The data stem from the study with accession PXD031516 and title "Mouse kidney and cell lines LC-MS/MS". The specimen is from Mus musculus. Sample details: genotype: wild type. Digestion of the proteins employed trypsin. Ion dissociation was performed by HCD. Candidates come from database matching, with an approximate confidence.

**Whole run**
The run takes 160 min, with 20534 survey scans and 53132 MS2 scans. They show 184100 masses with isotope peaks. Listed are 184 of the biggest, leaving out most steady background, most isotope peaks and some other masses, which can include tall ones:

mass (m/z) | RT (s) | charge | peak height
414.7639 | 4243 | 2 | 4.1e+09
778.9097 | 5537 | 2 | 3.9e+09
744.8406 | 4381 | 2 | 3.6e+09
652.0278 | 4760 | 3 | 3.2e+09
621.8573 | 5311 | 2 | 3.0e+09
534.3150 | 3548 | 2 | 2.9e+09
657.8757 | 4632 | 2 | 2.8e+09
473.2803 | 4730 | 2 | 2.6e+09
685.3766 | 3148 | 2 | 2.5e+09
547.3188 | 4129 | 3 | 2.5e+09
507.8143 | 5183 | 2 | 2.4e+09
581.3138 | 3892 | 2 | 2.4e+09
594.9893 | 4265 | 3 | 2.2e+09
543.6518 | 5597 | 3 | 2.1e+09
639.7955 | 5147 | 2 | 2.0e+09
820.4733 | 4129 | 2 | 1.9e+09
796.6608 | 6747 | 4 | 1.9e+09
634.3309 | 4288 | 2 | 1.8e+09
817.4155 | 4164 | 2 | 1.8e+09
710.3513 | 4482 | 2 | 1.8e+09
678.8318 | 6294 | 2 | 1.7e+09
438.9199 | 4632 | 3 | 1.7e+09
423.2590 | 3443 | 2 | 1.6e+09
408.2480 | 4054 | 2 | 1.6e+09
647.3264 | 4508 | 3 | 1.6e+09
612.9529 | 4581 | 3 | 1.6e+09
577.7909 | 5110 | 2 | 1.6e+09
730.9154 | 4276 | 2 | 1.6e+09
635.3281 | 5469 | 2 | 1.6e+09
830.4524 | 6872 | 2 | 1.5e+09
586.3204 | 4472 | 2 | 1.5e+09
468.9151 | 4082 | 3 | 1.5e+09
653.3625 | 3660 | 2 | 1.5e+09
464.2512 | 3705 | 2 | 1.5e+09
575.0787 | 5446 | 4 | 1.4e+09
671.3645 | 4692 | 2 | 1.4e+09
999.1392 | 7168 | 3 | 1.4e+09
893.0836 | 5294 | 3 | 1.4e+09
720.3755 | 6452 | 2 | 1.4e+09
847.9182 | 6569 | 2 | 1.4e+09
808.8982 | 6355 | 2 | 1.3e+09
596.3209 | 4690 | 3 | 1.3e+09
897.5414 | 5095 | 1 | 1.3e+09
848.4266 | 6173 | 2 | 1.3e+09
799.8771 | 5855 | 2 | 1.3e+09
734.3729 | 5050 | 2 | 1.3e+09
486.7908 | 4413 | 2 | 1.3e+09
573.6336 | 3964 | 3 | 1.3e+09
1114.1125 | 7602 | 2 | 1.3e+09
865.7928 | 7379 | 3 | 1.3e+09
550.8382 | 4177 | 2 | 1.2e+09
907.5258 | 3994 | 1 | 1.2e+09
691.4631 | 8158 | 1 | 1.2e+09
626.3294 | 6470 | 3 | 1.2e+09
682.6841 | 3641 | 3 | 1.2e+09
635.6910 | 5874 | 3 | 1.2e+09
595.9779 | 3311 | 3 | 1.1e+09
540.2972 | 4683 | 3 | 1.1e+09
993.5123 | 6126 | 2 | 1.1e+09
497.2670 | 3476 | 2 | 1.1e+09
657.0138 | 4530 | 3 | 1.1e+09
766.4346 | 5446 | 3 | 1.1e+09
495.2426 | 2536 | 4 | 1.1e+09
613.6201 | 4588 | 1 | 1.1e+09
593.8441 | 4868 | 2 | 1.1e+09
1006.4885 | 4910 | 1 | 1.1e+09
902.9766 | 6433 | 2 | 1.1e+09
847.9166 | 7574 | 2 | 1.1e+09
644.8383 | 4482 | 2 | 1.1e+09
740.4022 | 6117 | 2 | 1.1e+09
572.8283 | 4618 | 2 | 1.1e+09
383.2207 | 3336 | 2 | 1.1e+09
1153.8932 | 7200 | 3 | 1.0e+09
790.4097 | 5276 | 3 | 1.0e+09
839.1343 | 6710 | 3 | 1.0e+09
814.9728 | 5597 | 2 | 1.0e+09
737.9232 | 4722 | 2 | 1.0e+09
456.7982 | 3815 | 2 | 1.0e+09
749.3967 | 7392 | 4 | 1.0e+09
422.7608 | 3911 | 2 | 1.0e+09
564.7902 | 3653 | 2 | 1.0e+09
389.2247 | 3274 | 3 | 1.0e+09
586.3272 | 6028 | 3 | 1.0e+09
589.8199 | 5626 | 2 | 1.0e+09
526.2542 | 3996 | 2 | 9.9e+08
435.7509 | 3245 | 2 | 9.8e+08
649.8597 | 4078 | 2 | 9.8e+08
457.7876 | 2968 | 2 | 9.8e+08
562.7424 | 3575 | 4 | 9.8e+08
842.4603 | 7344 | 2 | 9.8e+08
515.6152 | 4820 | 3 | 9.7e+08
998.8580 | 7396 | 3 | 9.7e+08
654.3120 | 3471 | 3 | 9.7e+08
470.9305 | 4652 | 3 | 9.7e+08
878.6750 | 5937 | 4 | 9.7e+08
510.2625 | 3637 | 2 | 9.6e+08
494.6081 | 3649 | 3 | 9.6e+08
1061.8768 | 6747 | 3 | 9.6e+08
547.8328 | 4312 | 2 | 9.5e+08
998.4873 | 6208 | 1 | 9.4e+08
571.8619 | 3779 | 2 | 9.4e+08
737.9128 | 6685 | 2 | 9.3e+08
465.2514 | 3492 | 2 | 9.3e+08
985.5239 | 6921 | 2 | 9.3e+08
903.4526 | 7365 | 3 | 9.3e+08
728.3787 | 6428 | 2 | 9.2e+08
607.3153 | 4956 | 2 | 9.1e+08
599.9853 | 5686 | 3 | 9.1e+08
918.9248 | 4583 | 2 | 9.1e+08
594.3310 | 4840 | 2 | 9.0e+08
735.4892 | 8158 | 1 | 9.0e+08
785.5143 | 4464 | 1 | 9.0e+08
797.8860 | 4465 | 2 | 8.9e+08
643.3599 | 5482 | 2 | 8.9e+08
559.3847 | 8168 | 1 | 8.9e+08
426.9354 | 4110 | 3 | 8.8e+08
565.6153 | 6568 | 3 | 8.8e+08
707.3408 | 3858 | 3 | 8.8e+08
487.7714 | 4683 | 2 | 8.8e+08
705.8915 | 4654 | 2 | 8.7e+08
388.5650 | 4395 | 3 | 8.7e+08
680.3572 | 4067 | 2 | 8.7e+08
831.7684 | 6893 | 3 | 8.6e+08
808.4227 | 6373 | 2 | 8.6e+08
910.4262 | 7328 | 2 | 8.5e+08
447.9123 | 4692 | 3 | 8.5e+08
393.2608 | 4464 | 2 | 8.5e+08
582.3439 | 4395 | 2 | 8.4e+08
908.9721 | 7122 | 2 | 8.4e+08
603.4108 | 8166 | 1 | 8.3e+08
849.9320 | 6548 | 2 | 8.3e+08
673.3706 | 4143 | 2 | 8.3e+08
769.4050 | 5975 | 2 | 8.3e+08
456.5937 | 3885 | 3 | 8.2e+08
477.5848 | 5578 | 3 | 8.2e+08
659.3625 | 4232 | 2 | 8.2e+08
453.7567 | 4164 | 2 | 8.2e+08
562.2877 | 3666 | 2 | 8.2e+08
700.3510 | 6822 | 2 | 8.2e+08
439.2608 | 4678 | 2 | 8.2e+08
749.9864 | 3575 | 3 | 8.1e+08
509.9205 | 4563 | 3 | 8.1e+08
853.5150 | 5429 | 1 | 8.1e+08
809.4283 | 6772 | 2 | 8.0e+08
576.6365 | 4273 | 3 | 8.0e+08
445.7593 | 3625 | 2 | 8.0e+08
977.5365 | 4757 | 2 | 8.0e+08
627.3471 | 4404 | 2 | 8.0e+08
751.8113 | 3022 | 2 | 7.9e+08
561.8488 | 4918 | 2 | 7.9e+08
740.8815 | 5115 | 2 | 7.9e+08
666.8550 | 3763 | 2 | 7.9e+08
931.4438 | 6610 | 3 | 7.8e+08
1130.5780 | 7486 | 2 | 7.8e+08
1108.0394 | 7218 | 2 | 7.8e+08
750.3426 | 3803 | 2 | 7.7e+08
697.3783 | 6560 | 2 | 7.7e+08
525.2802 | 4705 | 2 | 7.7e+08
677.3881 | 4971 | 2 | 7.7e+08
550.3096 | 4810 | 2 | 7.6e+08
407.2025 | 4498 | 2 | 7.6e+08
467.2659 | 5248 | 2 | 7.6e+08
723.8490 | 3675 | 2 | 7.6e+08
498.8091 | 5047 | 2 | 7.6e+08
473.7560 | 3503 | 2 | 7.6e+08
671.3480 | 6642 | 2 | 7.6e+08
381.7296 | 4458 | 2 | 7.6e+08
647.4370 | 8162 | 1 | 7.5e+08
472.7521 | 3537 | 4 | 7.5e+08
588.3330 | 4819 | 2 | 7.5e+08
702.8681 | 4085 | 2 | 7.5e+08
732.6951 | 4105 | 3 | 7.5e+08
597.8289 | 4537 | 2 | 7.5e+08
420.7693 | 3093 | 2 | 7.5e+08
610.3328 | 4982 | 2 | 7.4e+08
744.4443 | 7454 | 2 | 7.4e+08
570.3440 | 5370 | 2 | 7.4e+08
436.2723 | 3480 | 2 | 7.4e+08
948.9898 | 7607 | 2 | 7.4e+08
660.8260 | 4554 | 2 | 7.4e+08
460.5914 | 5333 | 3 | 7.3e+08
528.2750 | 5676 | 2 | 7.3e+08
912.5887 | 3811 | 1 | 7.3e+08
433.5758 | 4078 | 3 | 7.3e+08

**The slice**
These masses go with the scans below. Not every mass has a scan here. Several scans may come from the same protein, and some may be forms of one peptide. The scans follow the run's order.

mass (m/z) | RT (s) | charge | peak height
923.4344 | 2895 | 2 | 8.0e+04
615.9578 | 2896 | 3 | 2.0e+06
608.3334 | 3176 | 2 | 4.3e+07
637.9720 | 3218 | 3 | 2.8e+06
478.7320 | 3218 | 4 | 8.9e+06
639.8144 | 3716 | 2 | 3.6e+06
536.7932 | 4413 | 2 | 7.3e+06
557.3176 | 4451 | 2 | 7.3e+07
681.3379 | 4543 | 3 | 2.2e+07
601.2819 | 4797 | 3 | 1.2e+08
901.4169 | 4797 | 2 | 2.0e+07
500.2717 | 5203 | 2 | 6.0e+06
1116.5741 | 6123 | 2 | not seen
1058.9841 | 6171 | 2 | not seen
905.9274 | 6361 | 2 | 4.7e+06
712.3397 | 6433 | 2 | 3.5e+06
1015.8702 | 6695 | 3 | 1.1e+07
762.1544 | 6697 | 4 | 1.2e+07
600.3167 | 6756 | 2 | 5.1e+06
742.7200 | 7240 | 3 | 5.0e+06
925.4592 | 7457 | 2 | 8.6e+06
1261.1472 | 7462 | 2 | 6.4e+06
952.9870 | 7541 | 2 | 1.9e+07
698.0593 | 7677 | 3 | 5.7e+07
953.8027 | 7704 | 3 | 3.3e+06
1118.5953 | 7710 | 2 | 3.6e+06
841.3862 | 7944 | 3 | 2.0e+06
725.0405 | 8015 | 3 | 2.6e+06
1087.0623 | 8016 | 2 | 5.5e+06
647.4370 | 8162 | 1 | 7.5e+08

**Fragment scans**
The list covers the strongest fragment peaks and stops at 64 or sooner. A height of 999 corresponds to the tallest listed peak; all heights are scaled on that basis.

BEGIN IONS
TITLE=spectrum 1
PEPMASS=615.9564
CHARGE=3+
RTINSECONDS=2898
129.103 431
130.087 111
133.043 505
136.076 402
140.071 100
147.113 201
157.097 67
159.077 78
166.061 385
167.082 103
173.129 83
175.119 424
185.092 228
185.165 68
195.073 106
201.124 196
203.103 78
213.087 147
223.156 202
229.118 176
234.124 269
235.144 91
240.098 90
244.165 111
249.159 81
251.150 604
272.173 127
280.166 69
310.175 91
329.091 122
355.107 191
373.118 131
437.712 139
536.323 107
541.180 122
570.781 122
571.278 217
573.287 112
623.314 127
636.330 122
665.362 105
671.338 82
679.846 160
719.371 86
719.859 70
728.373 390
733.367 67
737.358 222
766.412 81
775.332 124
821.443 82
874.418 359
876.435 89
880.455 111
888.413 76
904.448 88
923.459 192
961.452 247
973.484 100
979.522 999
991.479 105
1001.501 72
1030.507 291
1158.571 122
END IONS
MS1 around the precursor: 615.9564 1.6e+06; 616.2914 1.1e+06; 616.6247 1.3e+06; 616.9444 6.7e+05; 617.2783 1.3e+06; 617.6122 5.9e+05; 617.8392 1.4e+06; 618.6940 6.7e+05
Proposed peptide: ETC(cam)PSLQGVHNTSYPR - 0.99
From: NAD-capped RNA hydrolase NUDT12 (Nudt12, Q9DCN1)
Explained peaks:
133.043: Imm-C(cam)
175.119: y1
136.076: Imm-Y
728.373: y13++
874.418: y7
1030.507: y9
737.358: y6
571.278: y10-NH3++
679.846: y12++
213.087: b2-H2O
437.712: y7++
373.118: b3-H2O
623.314: y5
272.173: y2
636.330: y11++
570.781: y10-H2O++
1158.571: y10
973.484: y8
719.371: y13-H2O++
671.338: y12-NH3++
203.103: a2
719.859: y13-NH3++

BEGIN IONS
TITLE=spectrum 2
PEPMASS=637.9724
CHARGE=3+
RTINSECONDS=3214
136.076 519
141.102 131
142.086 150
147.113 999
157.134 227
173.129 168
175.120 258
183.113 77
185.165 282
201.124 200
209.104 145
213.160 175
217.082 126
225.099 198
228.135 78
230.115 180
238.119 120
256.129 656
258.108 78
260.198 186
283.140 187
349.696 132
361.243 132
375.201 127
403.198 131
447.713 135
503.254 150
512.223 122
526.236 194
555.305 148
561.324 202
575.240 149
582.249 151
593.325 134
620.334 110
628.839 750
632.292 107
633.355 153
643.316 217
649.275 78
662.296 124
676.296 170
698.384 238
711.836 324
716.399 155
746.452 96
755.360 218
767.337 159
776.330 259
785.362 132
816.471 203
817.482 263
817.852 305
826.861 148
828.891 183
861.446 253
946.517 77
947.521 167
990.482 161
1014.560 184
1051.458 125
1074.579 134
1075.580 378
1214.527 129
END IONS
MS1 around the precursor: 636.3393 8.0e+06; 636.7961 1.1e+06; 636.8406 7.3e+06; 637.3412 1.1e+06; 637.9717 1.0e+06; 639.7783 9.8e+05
Proposed peptide: (fo)-LNFSHGTHEYHAETIK - 0.90
From: Pyruvate kinase PKM (Pkm, P52480)
Explained peaks:
147.113: y1
256.129: b2
136.076: Imm-Y
711.836: y12++
817.852: b14-H2O++
776.330: b13++
861.446: y7
698.384: y6
755.360: y13++
643.316: y11++
561.324: y5
225.099: SH internal
526.236: b9++
260.198: y2
828.891: y14++
676.296: b11++
990.482: y8
767.337: b7-H2O
142.086: b1
826.861: b14++
209.104: HA internal
349.696: y6++
785.362: b7
361.243: y3
403.198: b3
1214.527: b10
375.201: a3
1051.458: b9
238.119: b2-H2O
632.292: precursor-NH3+++
228.135: a2

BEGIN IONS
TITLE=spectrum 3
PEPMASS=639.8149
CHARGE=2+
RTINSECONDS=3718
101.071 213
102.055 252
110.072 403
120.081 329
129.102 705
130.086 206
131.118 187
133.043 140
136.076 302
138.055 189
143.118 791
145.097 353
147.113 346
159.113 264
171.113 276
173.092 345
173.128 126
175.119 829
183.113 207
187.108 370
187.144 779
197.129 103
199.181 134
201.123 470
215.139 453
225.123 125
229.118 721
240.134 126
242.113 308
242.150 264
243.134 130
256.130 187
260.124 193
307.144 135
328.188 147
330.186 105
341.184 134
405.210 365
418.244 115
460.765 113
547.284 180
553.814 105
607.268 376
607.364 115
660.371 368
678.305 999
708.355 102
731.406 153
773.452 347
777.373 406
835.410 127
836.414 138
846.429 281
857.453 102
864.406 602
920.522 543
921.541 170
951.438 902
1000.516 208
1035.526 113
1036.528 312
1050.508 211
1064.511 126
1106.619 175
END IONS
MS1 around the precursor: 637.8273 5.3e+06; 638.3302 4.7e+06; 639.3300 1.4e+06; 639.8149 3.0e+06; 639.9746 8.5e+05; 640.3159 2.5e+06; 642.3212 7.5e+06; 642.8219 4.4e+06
Proposed peptide: LDVSSVASDTER - 0.99
From: Lipopolysaccharide-responsive and beige-like anchor protein (Lrba, Q9ESE1)
Explained peaks:
678.305: y6
951.438: y9
175.119: y1
229.118: b2
864.406: y8
201.123: a2
777.373: y7
607.268: y5
405.210: y3
102.055: Imm-E
1050.508: y10
328.188: b3

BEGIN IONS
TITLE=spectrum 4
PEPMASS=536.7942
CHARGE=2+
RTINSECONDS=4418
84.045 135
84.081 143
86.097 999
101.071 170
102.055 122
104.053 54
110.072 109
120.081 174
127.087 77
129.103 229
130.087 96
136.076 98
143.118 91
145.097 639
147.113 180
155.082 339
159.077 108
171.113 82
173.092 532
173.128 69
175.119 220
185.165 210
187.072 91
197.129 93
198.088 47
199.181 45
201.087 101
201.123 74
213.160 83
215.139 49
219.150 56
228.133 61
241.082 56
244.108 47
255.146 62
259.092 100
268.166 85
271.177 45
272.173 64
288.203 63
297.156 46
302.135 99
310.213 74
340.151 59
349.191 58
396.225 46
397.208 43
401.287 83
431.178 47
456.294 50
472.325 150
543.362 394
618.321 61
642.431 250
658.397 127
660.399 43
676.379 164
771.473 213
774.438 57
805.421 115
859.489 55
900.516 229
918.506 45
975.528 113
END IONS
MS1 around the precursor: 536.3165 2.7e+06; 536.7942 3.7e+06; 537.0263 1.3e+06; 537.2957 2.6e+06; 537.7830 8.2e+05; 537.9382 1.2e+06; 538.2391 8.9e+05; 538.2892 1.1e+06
Proposed peptide: PGLEGYALPR - 0.90
Explained peaks:
86.097: Imm-L/I
155.082: b2
175.119: y1
676.379: y6
84.045: Imm-E-H2O
102.055: Imm-E
805.421: y7
975.528: y9
136.076: Imm-Y
268.166: b3
127.087: a2
272.173: y2
255.146: y2-NH3
456.294: y4
918.506: y8
397.208: b4

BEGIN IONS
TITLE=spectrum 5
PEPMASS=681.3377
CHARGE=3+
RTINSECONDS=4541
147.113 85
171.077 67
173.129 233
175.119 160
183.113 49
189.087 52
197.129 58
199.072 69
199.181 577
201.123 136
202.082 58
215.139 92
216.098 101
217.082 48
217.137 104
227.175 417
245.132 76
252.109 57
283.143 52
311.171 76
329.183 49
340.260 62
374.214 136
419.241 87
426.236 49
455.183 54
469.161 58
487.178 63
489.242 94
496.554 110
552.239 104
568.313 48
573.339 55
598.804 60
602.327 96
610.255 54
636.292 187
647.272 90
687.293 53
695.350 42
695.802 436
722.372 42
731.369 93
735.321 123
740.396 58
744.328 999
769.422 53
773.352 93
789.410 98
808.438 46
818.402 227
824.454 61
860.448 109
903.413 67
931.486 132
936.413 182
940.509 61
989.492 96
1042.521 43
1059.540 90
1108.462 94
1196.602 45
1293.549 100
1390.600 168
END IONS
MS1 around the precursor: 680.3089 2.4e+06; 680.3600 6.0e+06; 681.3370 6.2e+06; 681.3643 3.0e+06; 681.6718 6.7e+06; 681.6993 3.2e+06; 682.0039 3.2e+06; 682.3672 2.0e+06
Proposed peptide: IILTNPPGQGDYHGC(cam)PFR - 0.99
From: DNA primase large subunit (Prim2, P33610)
Explained peaks:
744.328: y13++
199.181: a2
695.802: y12++
227.175: b2
636.292: y5
936.413: y7
1390.600: y12
175.119: y1
735.321: y13-H2O++
552.239: PPGQGD internal
216.098: TN internal
1293.549: y11
1108.462: y9
773.352: y6
215.139: LT internal
647.272: y11++
419.241: y3
311.171: LTN-H2O internal
340.260: b3
197.129: LT-H2O internal
610.255: y10-NH3++
687.293: y12-NH3++
329.183: LTN internal
426.236: LTNP internal
695.350: b13-NH3++

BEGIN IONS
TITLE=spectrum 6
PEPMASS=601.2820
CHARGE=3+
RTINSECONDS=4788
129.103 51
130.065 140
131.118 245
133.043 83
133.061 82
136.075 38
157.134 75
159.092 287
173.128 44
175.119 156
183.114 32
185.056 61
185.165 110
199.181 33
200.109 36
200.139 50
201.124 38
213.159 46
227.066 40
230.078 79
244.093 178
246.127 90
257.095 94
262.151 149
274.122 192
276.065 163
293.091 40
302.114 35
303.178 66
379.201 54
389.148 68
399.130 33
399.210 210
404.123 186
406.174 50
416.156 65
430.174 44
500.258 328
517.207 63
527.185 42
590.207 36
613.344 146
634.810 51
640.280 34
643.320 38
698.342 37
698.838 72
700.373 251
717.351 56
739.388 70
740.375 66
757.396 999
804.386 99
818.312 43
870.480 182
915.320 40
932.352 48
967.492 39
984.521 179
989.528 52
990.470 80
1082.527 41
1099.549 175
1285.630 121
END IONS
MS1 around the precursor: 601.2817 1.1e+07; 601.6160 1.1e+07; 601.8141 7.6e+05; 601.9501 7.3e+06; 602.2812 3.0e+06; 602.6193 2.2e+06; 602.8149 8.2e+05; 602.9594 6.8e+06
Proposed peptide: IC(cam)DQWDNLGSLTHSR - 0.99
From: Alpha-actinin-4 (Actn4, P57780)
Explained peaks:
757.396: y7
500.258: y4
159.092: Imm-W
700.373: y6
399.210: y3
274.122: b2
404.123: C(cam)DQ internal
870.480: y8
984.521: y9
244.093: DQ internal
1099.549: y10
276.065: C(cam)D internal
175.119: y1
262.151: y2
613.344: y5
1285.630: y11
246.127: a2
133.043: Imm-C(cam)
230.078: DN internal
698.838: y12-NH3++
739.388: y7-H2O
389.148: b3
740.375: y7-NH3
416.156: WDN internal
517.207: b4
379.201: y7++
634.810: y11-NH3++
932.352: b7
173.128: SL-CO internal
430.174: DQW internal
818.312: b6
1082.527: y10-NH3
967.492: y9-NH3
201.124: SL internal
643.320: y11++
698.342: y12-H2O++
590.207: C(cam)DQW internal
200.109: y3++
302.114: WD internal
183.114: SL-H2O internal

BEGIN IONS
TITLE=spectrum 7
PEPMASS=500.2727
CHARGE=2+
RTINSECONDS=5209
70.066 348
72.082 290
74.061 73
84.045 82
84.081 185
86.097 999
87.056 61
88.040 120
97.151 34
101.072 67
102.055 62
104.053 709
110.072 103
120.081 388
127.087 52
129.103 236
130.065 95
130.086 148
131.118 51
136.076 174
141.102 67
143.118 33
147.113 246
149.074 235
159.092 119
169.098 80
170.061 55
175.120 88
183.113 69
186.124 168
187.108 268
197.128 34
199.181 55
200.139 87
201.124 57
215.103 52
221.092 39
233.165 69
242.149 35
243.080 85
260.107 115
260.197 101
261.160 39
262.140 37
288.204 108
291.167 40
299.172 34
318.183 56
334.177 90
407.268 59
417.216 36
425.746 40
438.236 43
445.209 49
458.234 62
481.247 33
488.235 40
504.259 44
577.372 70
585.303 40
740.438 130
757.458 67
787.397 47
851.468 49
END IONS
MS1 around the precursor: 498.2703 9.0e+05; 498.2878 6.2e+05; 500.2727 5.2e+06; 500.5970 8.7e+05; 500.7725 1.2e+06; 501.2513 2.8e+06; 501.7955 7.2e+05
Proposed peptide: MQYGLFLK - 0.99
From: DNA primase large subunit (Prim2, P33610)
Explained peaks:
86.097: Imm-L/I
104.053: Imm-M
120.081: Imm-F
147.113: y1
129.103: y1-H2O
84.081: Imm-K-NH3
136.076: Imm-Y
130.086: y1-NH3
740.438: y6
260.107: b2
260.197: y2
334.177: YGL internal
243.080: b2-NH3
84.045: Imm-Q-NH3
577.372: y5
233.165: LF-CO internal
101.072: Imm-Q
407.268: y3
318.183: GLF internal
851.468: y7-NH3
261.160: LF internal
221.092: YG internal
481.247: YGLF internal

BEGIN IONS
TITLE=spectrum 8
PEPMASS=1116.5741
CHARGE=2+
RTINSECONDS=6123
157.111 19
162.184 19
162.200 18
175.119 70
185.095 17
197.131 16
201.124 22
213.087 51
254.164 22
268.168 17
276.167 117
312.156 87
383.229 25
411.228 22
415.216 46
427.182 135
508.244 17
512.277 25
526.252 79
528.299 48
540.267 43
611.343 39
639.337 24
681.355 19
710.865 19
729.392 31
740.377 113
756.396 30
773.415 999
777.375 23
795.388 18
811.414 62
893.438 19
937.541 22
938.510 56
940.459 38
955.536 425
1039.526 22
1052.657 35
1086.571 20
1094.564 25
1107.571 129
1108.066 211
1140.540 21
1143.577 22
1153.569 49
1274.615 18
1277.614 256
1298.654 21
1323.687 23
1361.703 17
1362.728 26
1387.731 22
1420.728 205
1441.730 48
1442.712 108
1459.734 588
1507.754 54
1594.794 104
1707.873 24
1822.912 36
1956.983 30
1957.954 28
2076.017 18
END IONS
Proposed peptide: RPVGGFLLDGFQGDPAVTETR - 0.90
From: Queuine tRNA-ribosyltransferase accessory subunit 2 (Qtrt2, B8ZXI1)
Explained peaks:
773.415: y7
1459.734: b14
955.536: b9
1277.614: y12
1108.066: precursor-NH3++
1107.571: precursor-H2O++
276.167: y2
1442.712: b14-NH3
175.119: y1
938.510: b9-NH3
213.087: DP internal
1441.730: b14-H2O
940.459: y18++
1822.912: y17
1956.983: b19
756.396: y7-NH3
254.164: b2
201.124: VT internal
268.168: PAV internal

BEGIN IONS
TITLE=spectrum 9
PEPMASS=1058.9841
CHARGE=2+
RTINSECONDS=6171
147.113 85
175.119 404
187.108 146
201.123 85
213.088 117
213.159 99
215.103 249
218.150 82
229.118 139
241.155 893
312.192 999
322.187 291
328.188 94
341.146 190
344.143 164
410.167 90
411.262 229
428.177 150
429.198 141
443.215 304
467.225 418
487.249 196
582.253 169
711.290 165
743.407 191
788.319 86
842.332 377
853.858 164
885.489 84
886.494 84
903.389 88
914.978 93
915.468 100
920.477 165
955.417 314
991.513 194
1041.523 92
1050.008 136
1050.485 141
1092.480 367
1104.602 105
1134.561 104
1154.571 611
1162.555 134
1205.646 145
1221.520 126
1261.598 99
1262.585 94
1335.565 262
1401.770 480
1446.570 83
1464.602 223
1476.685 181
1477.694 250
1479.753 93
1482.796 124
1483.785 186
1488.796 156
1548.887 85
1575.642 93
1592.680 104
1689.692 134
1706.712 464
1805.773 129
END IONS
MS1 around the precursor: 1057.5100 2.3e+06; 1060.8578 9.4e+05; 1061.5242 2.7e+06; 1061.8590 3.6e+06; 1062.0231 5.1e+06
Proposed peptide: (fo)-VLAVNQENEHLMEDYER - 0.85; alternatively anything else - 0.15
From: Alpha-actinin-4 (Actn4, P57780)
Explained peaks:
312.192: b3
241.155: b2
1706.712: y13
467.225: y3
175.119: y1
842.332: y6
1092.480: y8
955.417: y7
1335.565: y10
411.262: b4
1464.602: y11
582.253: y4
711.290: y5
853.858: y13++
1162.555: b10
1689.692: y13-NH3
1805.773: y14
1221.520: y9
1134.561: a10
1592.680: y12
213.159: a2
1575.642: y12-NH3
903.389: y14++
788.319: y12-NH3++

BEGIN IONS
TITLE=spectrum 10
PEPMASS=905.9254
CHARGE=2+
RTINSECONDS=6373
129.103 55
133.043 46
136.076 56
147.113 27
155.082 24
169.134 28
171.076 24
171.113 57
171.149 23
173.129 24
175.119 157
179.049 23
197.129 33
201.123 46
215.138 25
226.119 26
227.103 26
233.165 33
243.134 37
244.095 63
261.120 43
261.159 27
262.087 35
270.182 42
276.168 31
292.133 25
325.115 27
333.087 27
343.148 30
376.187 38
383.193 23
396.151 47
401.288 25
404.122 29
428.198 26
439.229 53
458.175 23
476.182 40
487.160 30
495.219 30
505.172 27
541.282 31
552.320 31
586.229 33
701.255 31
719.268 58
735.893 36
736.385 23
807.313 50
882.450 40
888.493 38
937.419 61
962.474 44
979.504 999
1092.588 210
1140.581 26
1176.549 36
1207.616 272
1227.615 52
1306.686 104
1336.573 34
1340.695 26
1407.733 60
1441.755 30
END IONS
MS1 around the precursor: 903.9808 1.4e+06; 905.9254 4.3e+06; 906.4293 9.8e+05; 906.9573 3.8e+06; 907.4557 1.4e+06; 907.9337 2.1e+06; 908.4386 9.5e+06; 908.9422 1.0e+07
Proposed peptide: AGDC(cam)TVDIPGC(cam)LLYTR - 0.99
From: Queuine tRNA-ribosyltransferase accessory subunit 2 (Qtrt2, B8ZXI1)
Explained peaks:
979.504: y8
1207.616: y10
1092.588: y9
175.119: y1
1306.686: y11
244.095: b3
1407.733: y12
719.268: b7
136.076: Imm-Y
439.229: y3
133.043: Imm-C(cam)
201.123: TV internal
962.474: y8-NH3
476.182: DC(cam)TV internal
882.450: y7
262.087: C(cam)T internal
586.229: b6-H2O
552.320: y4
541.282: PGC(cam)LL internal
276.168: y2
701.255: b7-H2O
487.160: b5-H2O
404.122: b4
333.087: GDC(cam) internal
505.172: b5
428.198: IPGC(cam) internal
173.129: TV-CO internal
155.082: PG internal
383.193: DIPG internal

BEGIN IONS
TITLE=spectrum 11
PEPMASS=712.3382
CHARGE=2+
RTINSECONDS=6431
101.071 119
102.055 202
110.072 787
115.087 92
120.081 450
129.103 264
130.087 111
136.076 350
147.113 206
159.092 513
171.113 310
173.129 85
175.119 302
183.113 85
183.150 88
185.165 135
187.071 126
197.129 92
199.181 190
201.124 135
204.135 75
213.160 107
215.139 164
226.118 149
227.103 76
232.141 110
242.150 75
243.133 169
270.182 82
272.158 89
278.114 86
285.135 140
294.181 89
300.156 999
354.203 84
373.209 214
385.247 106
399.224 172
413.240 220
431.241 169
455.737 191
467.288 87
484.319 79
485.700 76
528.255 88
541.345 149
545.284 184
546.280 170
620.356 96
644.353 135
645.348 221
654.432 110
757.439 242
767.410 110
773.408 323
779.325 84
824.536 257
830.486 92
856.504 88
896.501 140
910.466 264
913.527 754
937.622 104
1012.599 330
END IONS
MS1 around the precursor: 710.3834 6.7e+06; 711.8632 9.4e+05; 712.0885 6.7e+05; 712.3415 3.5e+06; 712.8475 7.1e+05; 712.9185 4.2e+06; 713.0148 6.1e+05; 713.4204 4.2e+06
Proposed peptide: C(pyrocam)ALWHQVWQGR - 0.70; alternatively anything else - 0.30
From: Speckle targeted PIP5K1A-regulated poly(A) polymerase (Tut1, Q8R3F9), if the peptide is right
Explained peaks:
110.072: Imm-H
159.092: Imm-W
773.408: y6
175.119: y1
910.466: y7
645.348: y5
455.737: y7++
546.280: y4
101.071: Imm-Q
232.141: y2
779.325: b6

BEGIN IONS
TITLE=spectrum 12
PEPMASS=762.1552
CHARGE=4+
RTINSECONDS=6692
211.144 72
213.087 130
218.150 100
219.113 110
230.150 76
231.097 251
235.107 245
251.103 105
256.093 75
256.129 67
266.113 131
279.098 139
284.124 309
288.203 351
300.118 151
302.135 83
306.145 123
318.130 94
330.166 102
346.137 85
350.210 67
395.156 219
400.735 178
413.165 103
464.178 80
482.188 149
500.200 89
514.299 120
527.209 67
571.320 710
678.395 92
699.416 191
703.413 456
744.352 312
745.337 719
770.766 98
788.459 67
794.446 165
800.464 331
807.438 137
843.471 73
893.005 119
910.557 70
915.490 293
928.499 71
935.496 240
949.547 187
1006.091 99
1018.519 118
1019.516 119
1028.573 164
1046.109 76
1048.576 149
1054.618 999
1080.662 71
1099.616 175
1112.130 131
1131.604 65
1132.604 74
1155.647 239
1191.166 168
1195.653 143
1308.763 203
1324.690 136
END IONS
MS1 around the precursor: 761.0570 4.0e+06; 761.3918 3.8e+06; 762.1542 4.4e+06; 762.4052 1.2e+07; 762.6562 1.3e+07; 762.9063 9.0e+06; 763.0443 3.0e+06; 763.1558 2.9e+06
Proposed peptide: EATESFASDPILYRPVAVALDTKGPEIR - 0.98
From: Pyruvate kinase PKM (Pkm, P52480)
Explained peaks:
1054.618: y19++
571.320: y5
703.413: y19+++
288.203: y2
800.464: y7
284.124: b3-H2O
915.490: y8
231.097: TE internal
235.107: SF internal
1155.647: y21++
699.416: y6
949.547: y17++
400.735: y7++
1099.616: y10
1191.166: y22++
794.446: y22+++
1028.573: y9
300.118: SDP internal
1112.130: y20++
213.087: DP internal
306.145: SFA internal
514.299: y4
893.005: y16++
219.113: FA internal
413.165: b4-H2O
330.166: LDT internal
1006.091: y18++
770.766: y21+++
318.130: TES internal
500.200: b5-H2O
302.135: b3
230.150: TK internal
1046.109: y19-NH3++
843.471: y23+++
211.144: PI internal
350.210: y6++

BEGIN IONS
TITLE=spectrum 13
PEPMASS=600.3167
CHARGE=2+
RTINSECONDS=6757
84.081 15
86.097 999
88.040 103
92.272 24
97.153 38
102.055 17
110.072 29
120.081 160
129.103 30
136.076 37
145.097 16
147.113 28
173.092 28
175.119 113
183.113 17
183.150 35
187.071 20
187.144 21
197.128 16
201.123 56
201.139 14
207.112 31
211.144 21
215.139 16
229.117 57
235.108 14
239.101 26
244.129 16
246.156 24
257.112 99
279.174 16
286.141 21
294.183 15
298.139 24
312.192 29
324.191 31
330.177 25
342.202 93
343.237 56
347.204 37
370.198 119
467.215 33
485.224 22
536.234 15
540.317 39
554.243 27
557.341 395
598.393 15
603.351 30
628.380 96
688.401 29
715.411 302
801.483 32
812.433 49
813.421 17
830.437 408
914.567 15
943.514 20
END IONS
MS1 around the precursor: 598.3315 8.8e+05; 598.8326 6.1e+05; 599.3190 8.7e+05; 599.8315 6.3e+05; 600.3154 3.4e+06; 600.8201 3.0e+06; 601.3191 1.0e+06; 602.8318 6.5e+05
Proposed peptide: (fo)-LDIDSAPITAR - 0.85; alternatively anything else - 0.15
From: Pyruvate kinase PKM (Pkm, P52480)
Explained peaks:
86.097: Imm-L/I
830.437: y8
557.341: y5
715.411: y7
370.198: b3
175.119: y1
88.040: Imm-D
257.112: b2
628.380: y6
342.202: a3
229.117: a2
812.433: y8-H2O
540.317: y5-NH3
347.204: y3
183.150: PI-CO internal
467.215: b4-H2O
312.192: PIT internal
173.092: TA internal
554.243: b5-H2O
239.101: b2-H2O
330.177: y3-NH3
246.156: y2
485.224: b4
187.144: IT-CO internal
211.144: PI internal
943.514: y9
197.128: IT-H2O internal
145.097: TA-CO internal
215.139: IT internal
279.174: y5++
294.183: PIT-H2O internal

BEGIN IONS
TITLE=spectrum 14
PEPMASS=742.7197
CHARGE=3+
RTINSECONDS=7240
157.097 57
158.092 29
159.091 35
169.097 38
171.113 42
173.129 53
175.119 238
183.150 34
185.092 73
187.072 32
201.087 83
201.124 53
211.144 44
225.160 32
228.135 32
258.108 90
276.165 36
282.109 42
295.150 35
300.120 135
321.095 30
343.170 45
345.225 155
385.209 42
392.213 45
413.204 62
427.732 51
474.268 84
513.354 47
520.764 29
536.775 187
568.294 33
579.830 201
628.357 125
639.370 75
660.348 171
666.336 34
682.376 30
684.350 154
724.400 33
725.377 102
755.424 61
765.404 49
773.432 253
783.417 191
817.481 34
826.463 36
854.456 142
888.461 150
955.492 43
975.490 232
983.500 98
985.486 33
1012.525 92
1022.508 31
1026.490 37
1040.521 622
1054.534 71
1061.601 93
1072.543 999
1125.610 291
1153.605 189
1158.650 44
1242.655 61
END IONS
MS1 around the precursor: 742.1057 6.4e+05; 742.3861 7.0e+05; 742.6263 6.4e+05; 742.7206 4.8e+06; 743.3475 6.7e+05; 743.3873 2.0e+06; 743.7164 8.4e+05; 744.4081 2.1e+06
Proposed peptide: EGRPLMVAEGLPSDLWEGLR selected as M+1 - 0.99
From: Speckle targeted PIP5K1A-regulated poly(A) polymerase (Tut1, Q8R3F9)
Explained peaks:
1072.543: y9
1040.521: b10
1125.610: a11
773.432: y6
175.119: y1
975.490: y8
783.417: b7
1153.605: b11
536.775: y9++
660.348: y5
345.225: y3
684.350: b6
888.461: y7
854.456: b8
300.120: PSD internal
983.500: b9
1012.525: a10
258.108: AEG internal
474.268: y4
201.087: AE internal
185.092: PS internal
1054.534: y9-H2O
413.204: LPSD internal
755.424: y6-H2O
1242.655: y11
157.097: PS-CO internal
427.732: b8++
765.404: b7-H2O
343.170: b3
392.213: b7++
211.144: PL internal
282.109: PSD-H2O internal
171.113: VA internal
826.463: a8
159.091: Imm-W
666.336: b6-H2O
183.150: PL-CO internal
187.072: b2
1022.508: b10-H2O
158.092: y1-NH3
520.764: b10++

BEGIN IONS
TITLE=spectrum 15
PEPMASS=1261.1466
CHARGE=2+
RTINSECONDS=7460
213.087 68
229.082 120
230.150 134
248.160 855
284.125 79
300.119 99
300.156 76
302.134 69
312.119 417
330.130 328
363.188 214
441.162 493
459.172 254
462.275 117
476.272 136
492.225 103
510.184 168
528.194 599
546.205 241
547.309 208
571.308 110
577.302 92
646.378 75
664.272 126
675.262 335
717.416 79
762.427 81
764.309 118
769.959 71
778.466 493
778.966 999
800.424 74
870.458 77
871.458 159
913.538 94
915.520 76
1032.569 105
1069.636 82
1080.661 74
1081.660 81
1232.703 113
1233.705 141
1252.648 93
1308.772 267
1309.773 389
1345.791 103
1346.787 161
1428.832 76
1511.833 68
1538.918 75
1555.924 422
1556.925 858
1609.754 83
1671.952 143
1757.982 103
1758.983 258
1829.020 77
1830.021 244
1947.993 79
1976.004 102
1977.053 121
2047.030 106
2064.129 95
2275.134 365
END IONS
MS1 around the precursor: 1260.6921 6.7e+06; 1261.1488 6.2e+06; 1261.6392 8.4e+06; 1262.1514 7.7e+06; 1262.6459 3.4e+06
Proposed peptide: (fo)-EATESFASDPILYRPVAVALDTK - 0.90
From: Pyruvate kinase PKM (Pkm, P52480)
Explained peaks:
248.160: y2
528.194: b5-H2O
441.162: b4-H2O
778.466: y14++
1555.924: y14
312.119: b3-H2O
675.262: b6-H2O
330.130: b3
459.172: b4
546.205: b5
363.188: y3
547.309: y5
1346.787: y12 isotope
1233.705: y11 isotope
476.272: y4
230.150: y2-H2O
229.082: b2
764.309: b7
1232.703: y11
1345.791: y12
1757.982: y16
300.119: SDP internal
913.538: y9
1069.636: y10
717.416: y7
1829.020: y17
300.156: ALD internal
646.378: y6
302.134: a3
213.087: DP internal

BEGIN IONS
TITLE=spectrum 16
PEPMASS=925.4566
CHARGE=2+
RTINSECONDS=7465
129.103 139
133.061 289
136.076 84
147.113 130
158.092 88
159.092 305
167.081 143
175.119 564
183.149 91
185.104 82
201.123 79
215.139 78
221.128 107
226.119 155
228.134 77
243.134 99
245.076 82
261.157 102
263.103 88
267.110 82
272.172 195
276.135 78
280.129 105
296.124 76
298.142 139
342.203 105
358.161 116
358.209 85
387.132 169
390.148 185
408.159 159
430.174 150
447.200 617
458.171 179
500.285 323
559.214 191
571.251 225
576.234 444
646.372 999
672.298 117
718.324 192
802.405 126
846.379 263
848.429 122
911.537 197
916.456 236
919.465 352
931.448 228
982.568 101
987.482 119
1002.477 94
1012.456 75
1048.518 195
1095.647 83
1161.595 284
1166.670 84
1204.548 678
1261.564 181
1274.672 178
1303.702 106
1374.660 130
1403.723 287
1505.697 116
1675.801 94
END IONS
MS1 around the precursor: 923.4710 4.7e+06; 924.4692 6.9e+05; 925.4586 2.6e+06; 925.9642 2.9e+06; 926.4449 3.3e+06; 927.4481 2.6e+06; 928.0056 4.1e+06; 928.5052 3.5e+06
Proposed peptide: (fo)-RFDEILEASDGIMVAR - 0.85; alternatively anything else - 0.15
From: Pyruvate kinase PKM (Pkm, P52480)
Explained peaks:
646.372: y6
1204.548: b10
447.200: b3
175.119: y1
576.234: b4
919.465: y9
1403.723: y13
1161.595: y11
916.456: precursor-H2O++
931.448: b7
1048.518: y10
559.214: b4-NH3
1261.564: b11
1274.672: y12
430.174: b3-NH3
1374.660: b12
802.405: b6
848.429: y8
672.298: b5-NH3
358.161: DEI internal
1505.697: b13
243.134: EI internal
1675.801: b15
1002.477: b8
263.103: FD internal
158.092: y1-NH3
245.076: DE internal
185.104: b1
215.139: EI-CO internal

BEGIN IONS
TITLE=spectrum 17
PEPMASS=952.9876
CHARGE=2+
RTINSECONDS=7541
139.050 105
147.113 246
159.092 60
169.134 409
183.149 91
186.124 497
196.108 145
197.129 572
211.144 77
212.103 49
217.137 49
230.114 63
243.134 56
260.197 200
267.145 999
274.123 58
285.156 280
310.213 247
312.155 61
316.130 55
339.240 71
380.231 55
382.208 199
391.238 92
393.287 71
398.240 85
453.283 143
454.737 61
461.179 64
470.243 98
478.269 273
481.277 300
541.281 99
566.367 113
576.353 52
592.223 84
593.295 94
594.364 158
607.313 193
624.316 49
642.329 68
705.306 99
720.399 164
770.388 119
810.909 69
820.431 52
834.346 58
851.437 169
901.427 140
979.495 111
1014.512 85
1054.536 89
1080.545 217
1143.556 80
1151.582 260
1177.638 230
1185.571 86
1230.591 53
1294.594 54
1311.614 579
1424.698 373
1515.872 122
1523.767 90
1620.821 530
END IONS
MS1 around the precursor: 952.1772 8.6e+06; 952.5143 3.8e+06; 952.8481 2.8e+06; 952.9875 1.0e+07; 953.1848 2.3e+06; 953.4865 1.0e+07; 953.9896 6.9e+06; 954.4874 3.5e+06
Proposed peptide: (fo)-AGKPVIC(cam)ATQMLESMIK - 0.85; alternatively anything else - 0.15
From: Pyruvate kinase PKM (Pkm, P52480)
Explained peaks:
267.145: b3-H2O
1311.614: y11
197.129: PV internal
1620.821: y14
186.124: GK internal
169.134: PV-CO internal
1424.698: y12
481.277: b5
285.156: b3
478.269: y4
1151.582: y10
310.213: PVI internal
147.113: y1
1080.545: y9
260.197: y2
382.208: b4
607.313: y5
851.437: y7
720.399: y6
594.364: b6
453.283: a5
566.367: a6
979.495: y8
139.050: b2-H2O
541.281: PVIC(cam)A internal
470.243: PVIC(cam) internal
593.295: b11++
391.238: y3
1523.767: y13
1054.536: b10
1185.571: b11
810.909: y14++
642.329: PVIC(cam)AT internal
461.179: C(cam)ATQ internal
230.114: TQ internal
454.737: b9-H2O++
274.123: IC(cam) internal
243.134: LE internal
1294.594: y11-NH3
576.353: b6-H2O
212.103: TQ-H2O internal

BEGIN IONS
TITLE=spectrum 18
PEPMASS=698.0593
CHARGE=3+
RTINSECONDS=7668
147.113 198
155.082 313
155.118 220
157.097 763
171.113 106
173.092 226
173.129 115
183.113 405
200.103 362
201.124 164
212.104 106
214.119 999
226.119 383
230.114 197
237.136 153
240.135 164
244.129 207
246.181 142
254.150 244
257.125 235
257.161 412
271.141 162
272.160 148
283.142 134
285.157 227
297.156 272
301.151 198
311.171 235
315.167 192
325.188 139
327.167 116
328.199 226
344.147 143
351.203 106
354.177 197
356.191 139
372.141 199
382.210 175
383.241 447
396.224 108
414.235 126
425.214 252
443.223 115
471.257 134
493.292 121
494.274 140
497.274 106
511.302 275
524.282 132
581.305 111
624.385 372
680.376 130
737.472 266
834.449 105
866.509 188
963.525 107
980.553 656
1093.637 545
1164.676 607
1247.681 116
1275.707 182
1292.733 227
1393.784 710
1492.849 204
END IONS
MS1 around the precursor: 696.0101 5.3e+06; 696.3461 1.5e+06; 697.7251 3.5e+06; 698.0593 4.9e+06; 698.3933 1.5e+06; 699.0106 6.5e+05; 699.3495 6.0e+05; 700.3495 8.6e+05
Proposed peptide: unidentified

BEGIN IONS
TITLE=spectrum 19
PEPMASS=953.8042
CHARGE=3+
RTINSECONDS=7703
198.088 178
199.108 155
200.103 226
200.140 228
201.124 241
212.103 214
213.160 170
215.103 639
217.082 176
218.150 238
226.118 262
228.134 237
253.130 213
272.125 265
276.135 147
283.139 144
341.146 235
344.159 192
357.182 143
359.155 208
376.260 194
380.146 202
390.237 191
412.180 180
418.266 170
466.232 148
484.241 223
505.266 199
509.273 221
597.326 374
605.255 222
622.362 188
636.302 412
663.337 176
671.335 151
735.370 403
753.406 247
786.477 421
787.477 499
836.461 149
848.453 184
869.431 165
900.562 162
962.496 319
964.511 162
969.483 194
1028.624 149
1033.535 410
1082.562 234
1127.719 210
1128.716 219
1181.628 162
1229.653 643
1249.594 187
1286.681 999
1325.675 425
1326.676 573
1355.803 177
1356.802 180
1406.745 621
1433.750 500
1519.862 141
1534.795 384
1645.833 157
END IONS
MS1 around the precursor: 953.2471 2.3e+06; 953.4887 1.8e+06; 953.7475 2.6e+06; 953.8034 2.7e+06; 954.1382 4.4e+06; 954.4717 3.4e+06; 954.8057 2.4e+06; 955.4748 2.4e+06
Proposed peptide: DVGSAQLSEYFQTFGPVANIVMDKDK - 0.99
From: Speckle targeted PIP5K1A-regulated poly(A) polymerase (Tut1, Q8R3F9)
Explained peaks:
1286.681: y12
1229.653: y11
215.103: b2
1433.750: y13
636.302: y5
1033.535: y9
735.370: y6
1534.795: y14
962.496: y8
272.125: b3
341.146: b4-H2O
253.130: y4++
359.155: b4
380.146: SEY internal
505.266: y4
344.159: GSAQ internal
390.237: y3
848.453: y7
412.180: b5-H2O
1645.833: y15-NH3
671.335: b7

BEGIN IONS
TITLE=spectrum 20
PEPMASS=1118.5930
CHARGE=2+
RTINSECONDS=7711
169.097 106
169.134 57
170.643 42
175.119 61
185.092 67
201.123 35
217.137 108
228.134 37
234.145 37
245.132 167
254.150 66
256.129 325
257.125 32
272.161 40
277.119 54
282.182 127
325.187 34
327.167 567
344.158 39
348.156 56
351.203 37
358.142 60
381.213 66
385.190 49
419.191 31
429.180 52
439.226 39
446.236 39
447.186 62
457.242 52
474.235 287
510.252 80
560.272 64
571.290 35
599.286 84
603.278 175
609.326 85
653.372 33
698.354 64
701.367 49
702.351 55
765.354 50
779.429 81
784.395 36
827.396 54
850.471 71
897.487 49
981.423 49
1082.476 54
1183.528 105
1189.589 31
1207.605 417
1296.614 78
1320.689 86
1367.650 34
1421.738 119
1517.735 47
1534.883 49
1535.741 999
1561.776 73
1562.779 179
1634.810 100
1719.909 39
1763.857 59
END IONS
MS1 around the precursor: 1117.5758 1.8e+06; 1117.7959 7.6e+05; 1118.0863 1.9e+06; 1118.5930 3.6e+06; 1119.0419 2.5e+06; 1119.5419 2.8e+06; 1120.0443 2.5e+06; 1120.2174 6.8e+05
Proposed peptide: LMISAGQLTLPMEAGLVEFSK selected as M+1 - 0.99
From: Lysophosphatidylcholine acyltransferase 2 (Lpcat2, Q8BYI6)
Explained peaks:
1207.605: y11
245.132: b2
1421.738: y13
217.137: a2
1320.689: y12
609.326: y5
599.286: PMEAGL internal
779.429: y7
510.252: y4
850.471: y8
254.150: ISA-H2O internal
381.213: y3
358.142: PME internal
429.180: PMEA internal
701.367: b7
897.487: b9-H2O
272.161: ISA internal
344.158: SAGQ internal
1719.909: y16
234.145: y2
257.125: AGQ internal
1189.589: y11-H2O

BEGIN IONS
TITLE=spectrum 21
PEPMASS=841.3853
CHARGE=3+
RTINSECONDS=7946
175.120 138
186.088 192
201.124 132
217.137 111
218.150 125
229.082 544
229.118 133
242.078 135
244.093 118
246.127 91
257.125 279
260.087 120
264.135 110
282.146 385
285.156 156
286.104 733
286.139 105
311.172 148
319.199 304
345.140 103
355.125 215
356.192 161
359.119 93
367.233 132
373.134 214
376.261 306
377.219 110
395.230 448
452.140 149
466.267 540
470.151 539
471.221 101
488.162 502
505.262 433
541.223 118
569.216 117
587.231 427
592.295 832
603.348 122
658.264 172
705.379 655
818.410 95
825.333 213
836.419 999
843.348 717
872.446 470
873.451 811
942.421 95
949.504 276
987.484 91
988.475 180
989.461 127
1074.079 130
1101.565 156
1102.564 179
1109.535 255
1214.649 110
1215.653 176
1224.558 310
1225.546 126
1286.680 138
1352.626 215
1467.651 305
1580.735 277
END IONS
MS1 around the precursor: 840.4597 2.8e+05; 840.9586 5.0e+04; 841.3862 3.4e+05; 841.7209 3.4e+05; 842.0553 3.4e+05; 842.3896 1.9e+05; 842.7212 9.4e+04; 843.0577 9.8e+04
Proposed peptide: (fo)-AEGSDVANAVLDGADC(cam)IMLSGETAK - 0.90
From: Pyruvate kinase PKM (Pkm, P52480)
Explained peaks:
836.419: y8
592.295: y6
286.104: b3
843.348: b9
705.379: y7
229.082: b2
470.151: b5-H2O
488.162: b5
505.262: y5
587.231: b6
1224.558: y11
1467.651: y14
319.199: y3
257.125: ANA internal
1580.735: y15
949.504: y9
1109.535: y10
355.125: b4-H2O
1352.626: y13
373.134: b4
825.333: b9-H2O
186.088: AN internal
658.264: b7
356.192: VANA internal
285.156: VAN internal
242.078: GSD-H2O internal
229.118: LD internal
201.124: y2-NH3
218.150: y2
260.087: GSD internal
244.093: DGA internal
569.216: b6-H2O
286.139: DVA internal
345.140: a4
818.410: y8-H2O
942.421: b10
359.119: DGAD internal

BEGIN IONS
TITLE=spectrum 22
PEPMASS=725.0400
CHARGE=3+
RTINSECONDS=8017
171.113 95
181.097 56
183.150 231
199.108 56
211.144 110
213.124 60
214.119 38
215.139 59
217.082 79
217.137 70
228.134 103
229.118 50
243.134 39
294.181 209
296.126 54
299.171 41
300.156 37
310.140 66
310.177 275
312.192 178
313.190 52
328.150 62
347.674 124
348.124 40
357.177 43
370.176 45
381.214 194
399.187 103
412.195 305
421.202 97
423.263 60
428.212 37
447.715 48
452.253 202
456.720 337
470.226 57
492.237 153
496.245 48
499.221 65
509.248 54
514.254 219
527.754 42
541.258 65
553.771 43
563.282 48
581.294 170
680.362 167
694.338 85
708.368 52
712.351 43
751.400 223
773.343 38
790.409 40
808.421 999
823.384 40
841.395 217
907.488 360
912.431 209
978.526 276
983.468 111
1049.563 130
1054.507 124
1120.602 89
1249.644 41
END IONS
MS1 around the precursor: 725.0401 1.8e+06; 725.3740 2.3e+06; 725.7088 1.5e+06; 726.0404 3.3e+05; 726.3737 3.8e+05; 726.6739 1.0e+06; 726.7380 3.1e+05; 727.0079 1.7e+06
Proposed peptide: (fo)-LAPITSDPTEAAAVGAVEASFK - 0.90
From: Pyruvate kinase PKM (Pkm, P52480)
Explained peaks:
808.421: y8
907.488: y9
978.526: y10
310.177: b3
183.150: PI-CO internal
751.400: y7
514.254: PITSD internal
294.181: y2
452.253: y4
381.214: y3
312.192: PIT internal
581.294: y5
680.362: y6
1049.563: y11
211.144: PI internal
228.134: AVG internal
399.187: PTEA internal
171.113: AV internal
1120.602: y12
310.140: PTE-H2O internal
328.150: PTE internal
213.124: b2
423.263: b4
215.139: IT internal
470.226: PTEAA internal
181.097: PT-H2O internal
199.108: PT internal
313.190: AAAV internal
229.118: VE internal
563.282: y5-H2O
357.177: GAVE internal
299.171: AAVG internal
1249.644: y13
790.409: y8-H2O
214.119: AAA internal
300.156: AVE internal

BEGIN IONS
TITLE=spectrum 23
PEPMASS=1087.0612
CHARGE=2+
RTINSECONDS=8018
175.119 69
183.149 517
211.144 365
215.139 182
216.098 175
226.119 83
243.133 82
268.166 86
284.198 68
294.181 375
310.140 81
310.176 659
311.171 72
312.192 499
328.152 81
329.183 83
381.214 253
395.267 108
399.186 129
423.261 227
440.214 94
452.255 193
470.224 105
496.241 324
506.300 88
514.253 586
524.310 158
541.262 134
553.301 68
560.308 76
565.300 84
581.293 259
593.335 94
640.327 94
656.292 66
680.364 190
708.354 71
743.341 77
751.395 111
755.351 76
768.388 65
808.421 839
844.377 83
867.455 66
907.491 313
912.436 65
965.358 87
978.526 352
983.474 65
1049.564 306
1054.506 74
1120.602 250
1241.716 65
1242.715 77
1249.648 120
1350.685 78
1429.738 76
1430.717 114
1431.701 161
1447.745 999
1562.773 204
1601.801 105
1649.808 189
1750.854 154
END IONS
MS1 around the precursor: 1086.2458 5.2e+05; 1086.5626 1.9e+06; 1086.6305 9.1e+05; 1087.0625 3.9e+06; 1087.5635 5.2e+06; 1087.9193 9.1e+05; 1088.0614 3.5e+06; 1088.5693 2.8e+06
Same neutral mass as scan 22, in a different charge state and at about the same time. Recurring here: that scan's y6, y7, y8, y9, y10, y11, y12 and y13.
Proposed peptide: (fo)-LAPITSDPTEAAAVGAVEASFK - 0.85; alternatively anything else - 0.15
From: Pyruvate kinase PKM (Pkm, P52480)
Explained peaks:
1447.745: y15
808.421: y8
310.176: b3
514.253: PITSD internal
183.149: PI-CO internal
312.192: PIT internal
294.181: y2
211.144: PI internal
978.526: y10
907.491: y9
1049.564: y11
581.293: y5
381.214: y3
1120.602: y12
423.261: b4
1562.773: y16
452.255: y4
680.364: y6
1649.808: y17
215.139: IT internal
524.310: b5
1750.854: y18
541.262: PTEAAA internal
399.186: PTEA internal
1249.648: y13
1430.717: y15-NH3
751.395: y7
395.267: a4
470.224: PTEAA internal
593.335: b6-H2O
506.300: b5-H2O
328.152: PTE internal
310.140: PTE-H2O internal
1350.685: y14
1429.738: y15-H2O
708.354: b7-H2O

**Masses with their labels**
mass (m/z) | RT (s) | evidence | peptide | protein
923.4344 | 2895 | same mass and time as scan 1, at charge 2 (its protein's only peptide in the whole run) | ETC(cam)PSLQGVHNTSYPR | Nudt12 (rests on one peptide)
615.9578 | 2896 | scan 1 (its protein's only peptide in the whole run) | ETC(cam)PSLQGVHNTSYPR | Nudt12 (rests on one peptide)
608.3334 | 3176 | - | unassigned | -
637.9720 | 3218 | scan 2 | (fo)-LNFSHGTHEYHAETIK | Pkm
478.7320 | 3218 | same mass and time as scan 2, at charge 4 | (fo)-LNFSHGTHEYHAETIK | Pkm
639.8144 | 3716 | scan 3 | LDVSSVASDTER | Lrba
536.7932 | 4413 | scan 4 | PGLEGYALPR | -
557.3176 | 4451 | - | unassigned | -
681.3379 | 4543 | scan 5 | IILTNPPGQGDYHGC(cam)PFR | Prim2
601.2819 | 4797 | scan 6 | IC(cam)DQWDNLGSLTHSR | Actn4
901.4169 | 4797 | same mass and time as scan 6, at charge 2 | IC(cam)DQWDNLGSLTHSR | Actn4
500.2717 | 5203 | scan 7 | MQYGLFLK | Prim2
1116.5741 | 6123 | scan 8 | RPVGGFLLDGFQGDPAVTETR | Qtrt2
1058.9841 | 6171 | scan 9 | (fo)-VLAVNQENEHLMEDYER | Actn4
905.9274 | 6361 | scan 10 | AGDC(cam)TVDIPGC(cam)LLYTR | Qtrt2
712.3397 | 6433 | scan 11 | C(pyrocam)ALWHQVWQGR (uncertain) | Tut1, if the peptide is right
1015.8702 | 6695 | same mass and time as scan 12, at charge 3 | EATESFASDPILYRPVAVALDTKGPEIR | Pkm
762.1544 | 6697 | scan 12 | EATESFASDPILYRPVAVALDTKGPEIR | Pkm
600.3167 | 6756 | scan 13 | (fo)-LDIDSAPITAR | Pkm
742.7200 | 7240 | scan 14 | EGRPLMVAEGLPSDLWEGLR selected as M+1 | Tut1
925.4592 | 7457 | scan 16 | (fo)-RFDEILEASDGIMVAR | Pkm
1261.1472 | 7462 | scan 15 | (fo)-EATESFASDPILYRPVAVALDTK | Pkm
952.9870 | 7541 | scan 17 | (fo)-AGKPVIC(cam)ATQMLESMIK | Pkm
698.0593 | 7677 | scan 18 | unassigned | -
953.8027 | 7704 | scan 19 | DVGSAQLSEYFQTFGPVANIVMDKDK | Tut1
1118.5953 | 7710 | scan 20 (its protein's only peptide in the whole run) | LMISAGQLTLPMEAGLVEFSK selected as M+1 | Lpcat2 (rests on one peptide)
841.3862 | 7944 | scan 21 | (fo)-AEGSDVANAVLDGADC(cam)IMLSGETAK | Pkm
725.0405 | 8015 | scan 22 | (fo)-LAPITSDPTEAAAVGAVEASFK | Pkm
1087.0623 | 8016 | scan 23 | (fo)-LAPITSDPTEAAAVGAVEASFK | Pkm
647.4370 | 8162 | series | likely an ethoxylated polymer, one of a series 44.026 Da apart in neutral mass | -

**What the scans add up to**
- Scans 2, 12, 13, 15, 16, 17, 21, 22 and 23: 8 peptides of Pyruvate kinase PKM (Pkm, P52480). These scans cover residues 33-43, 74-89, 93-120, 279-294, 320-336, 343-367 and 401-422 of its 531 residues.
- Scans 5 and 7: 2 peptides of DNA primase large subunit (Prim2, P33610). These scans cover residues 307-314 and 370-387 of its 505 residues.
- Scans 6 and 9: 2 peptides of Alpha-actinin-4 (Actn4, P57780). These scans cover residues 285-301 and 499-513 of its 912 residues.
- Scans 8 and 10: 2 peptides of Queuine tRNA-ribosyltransferase accessory subunit 2 (Qtrt2, B8ZXI1). These scans cover residues 23-38 and 212-232 of its 415 residues.
- Scans 14 and 19: 2 peptides of Speckle targeted PIP5K1A-regulated poly(A) polymerase (Tut1, Q8R3F9). These scans cover residues 66-91 and 519-538 of its 869 residues. Scan 11 may belong here too.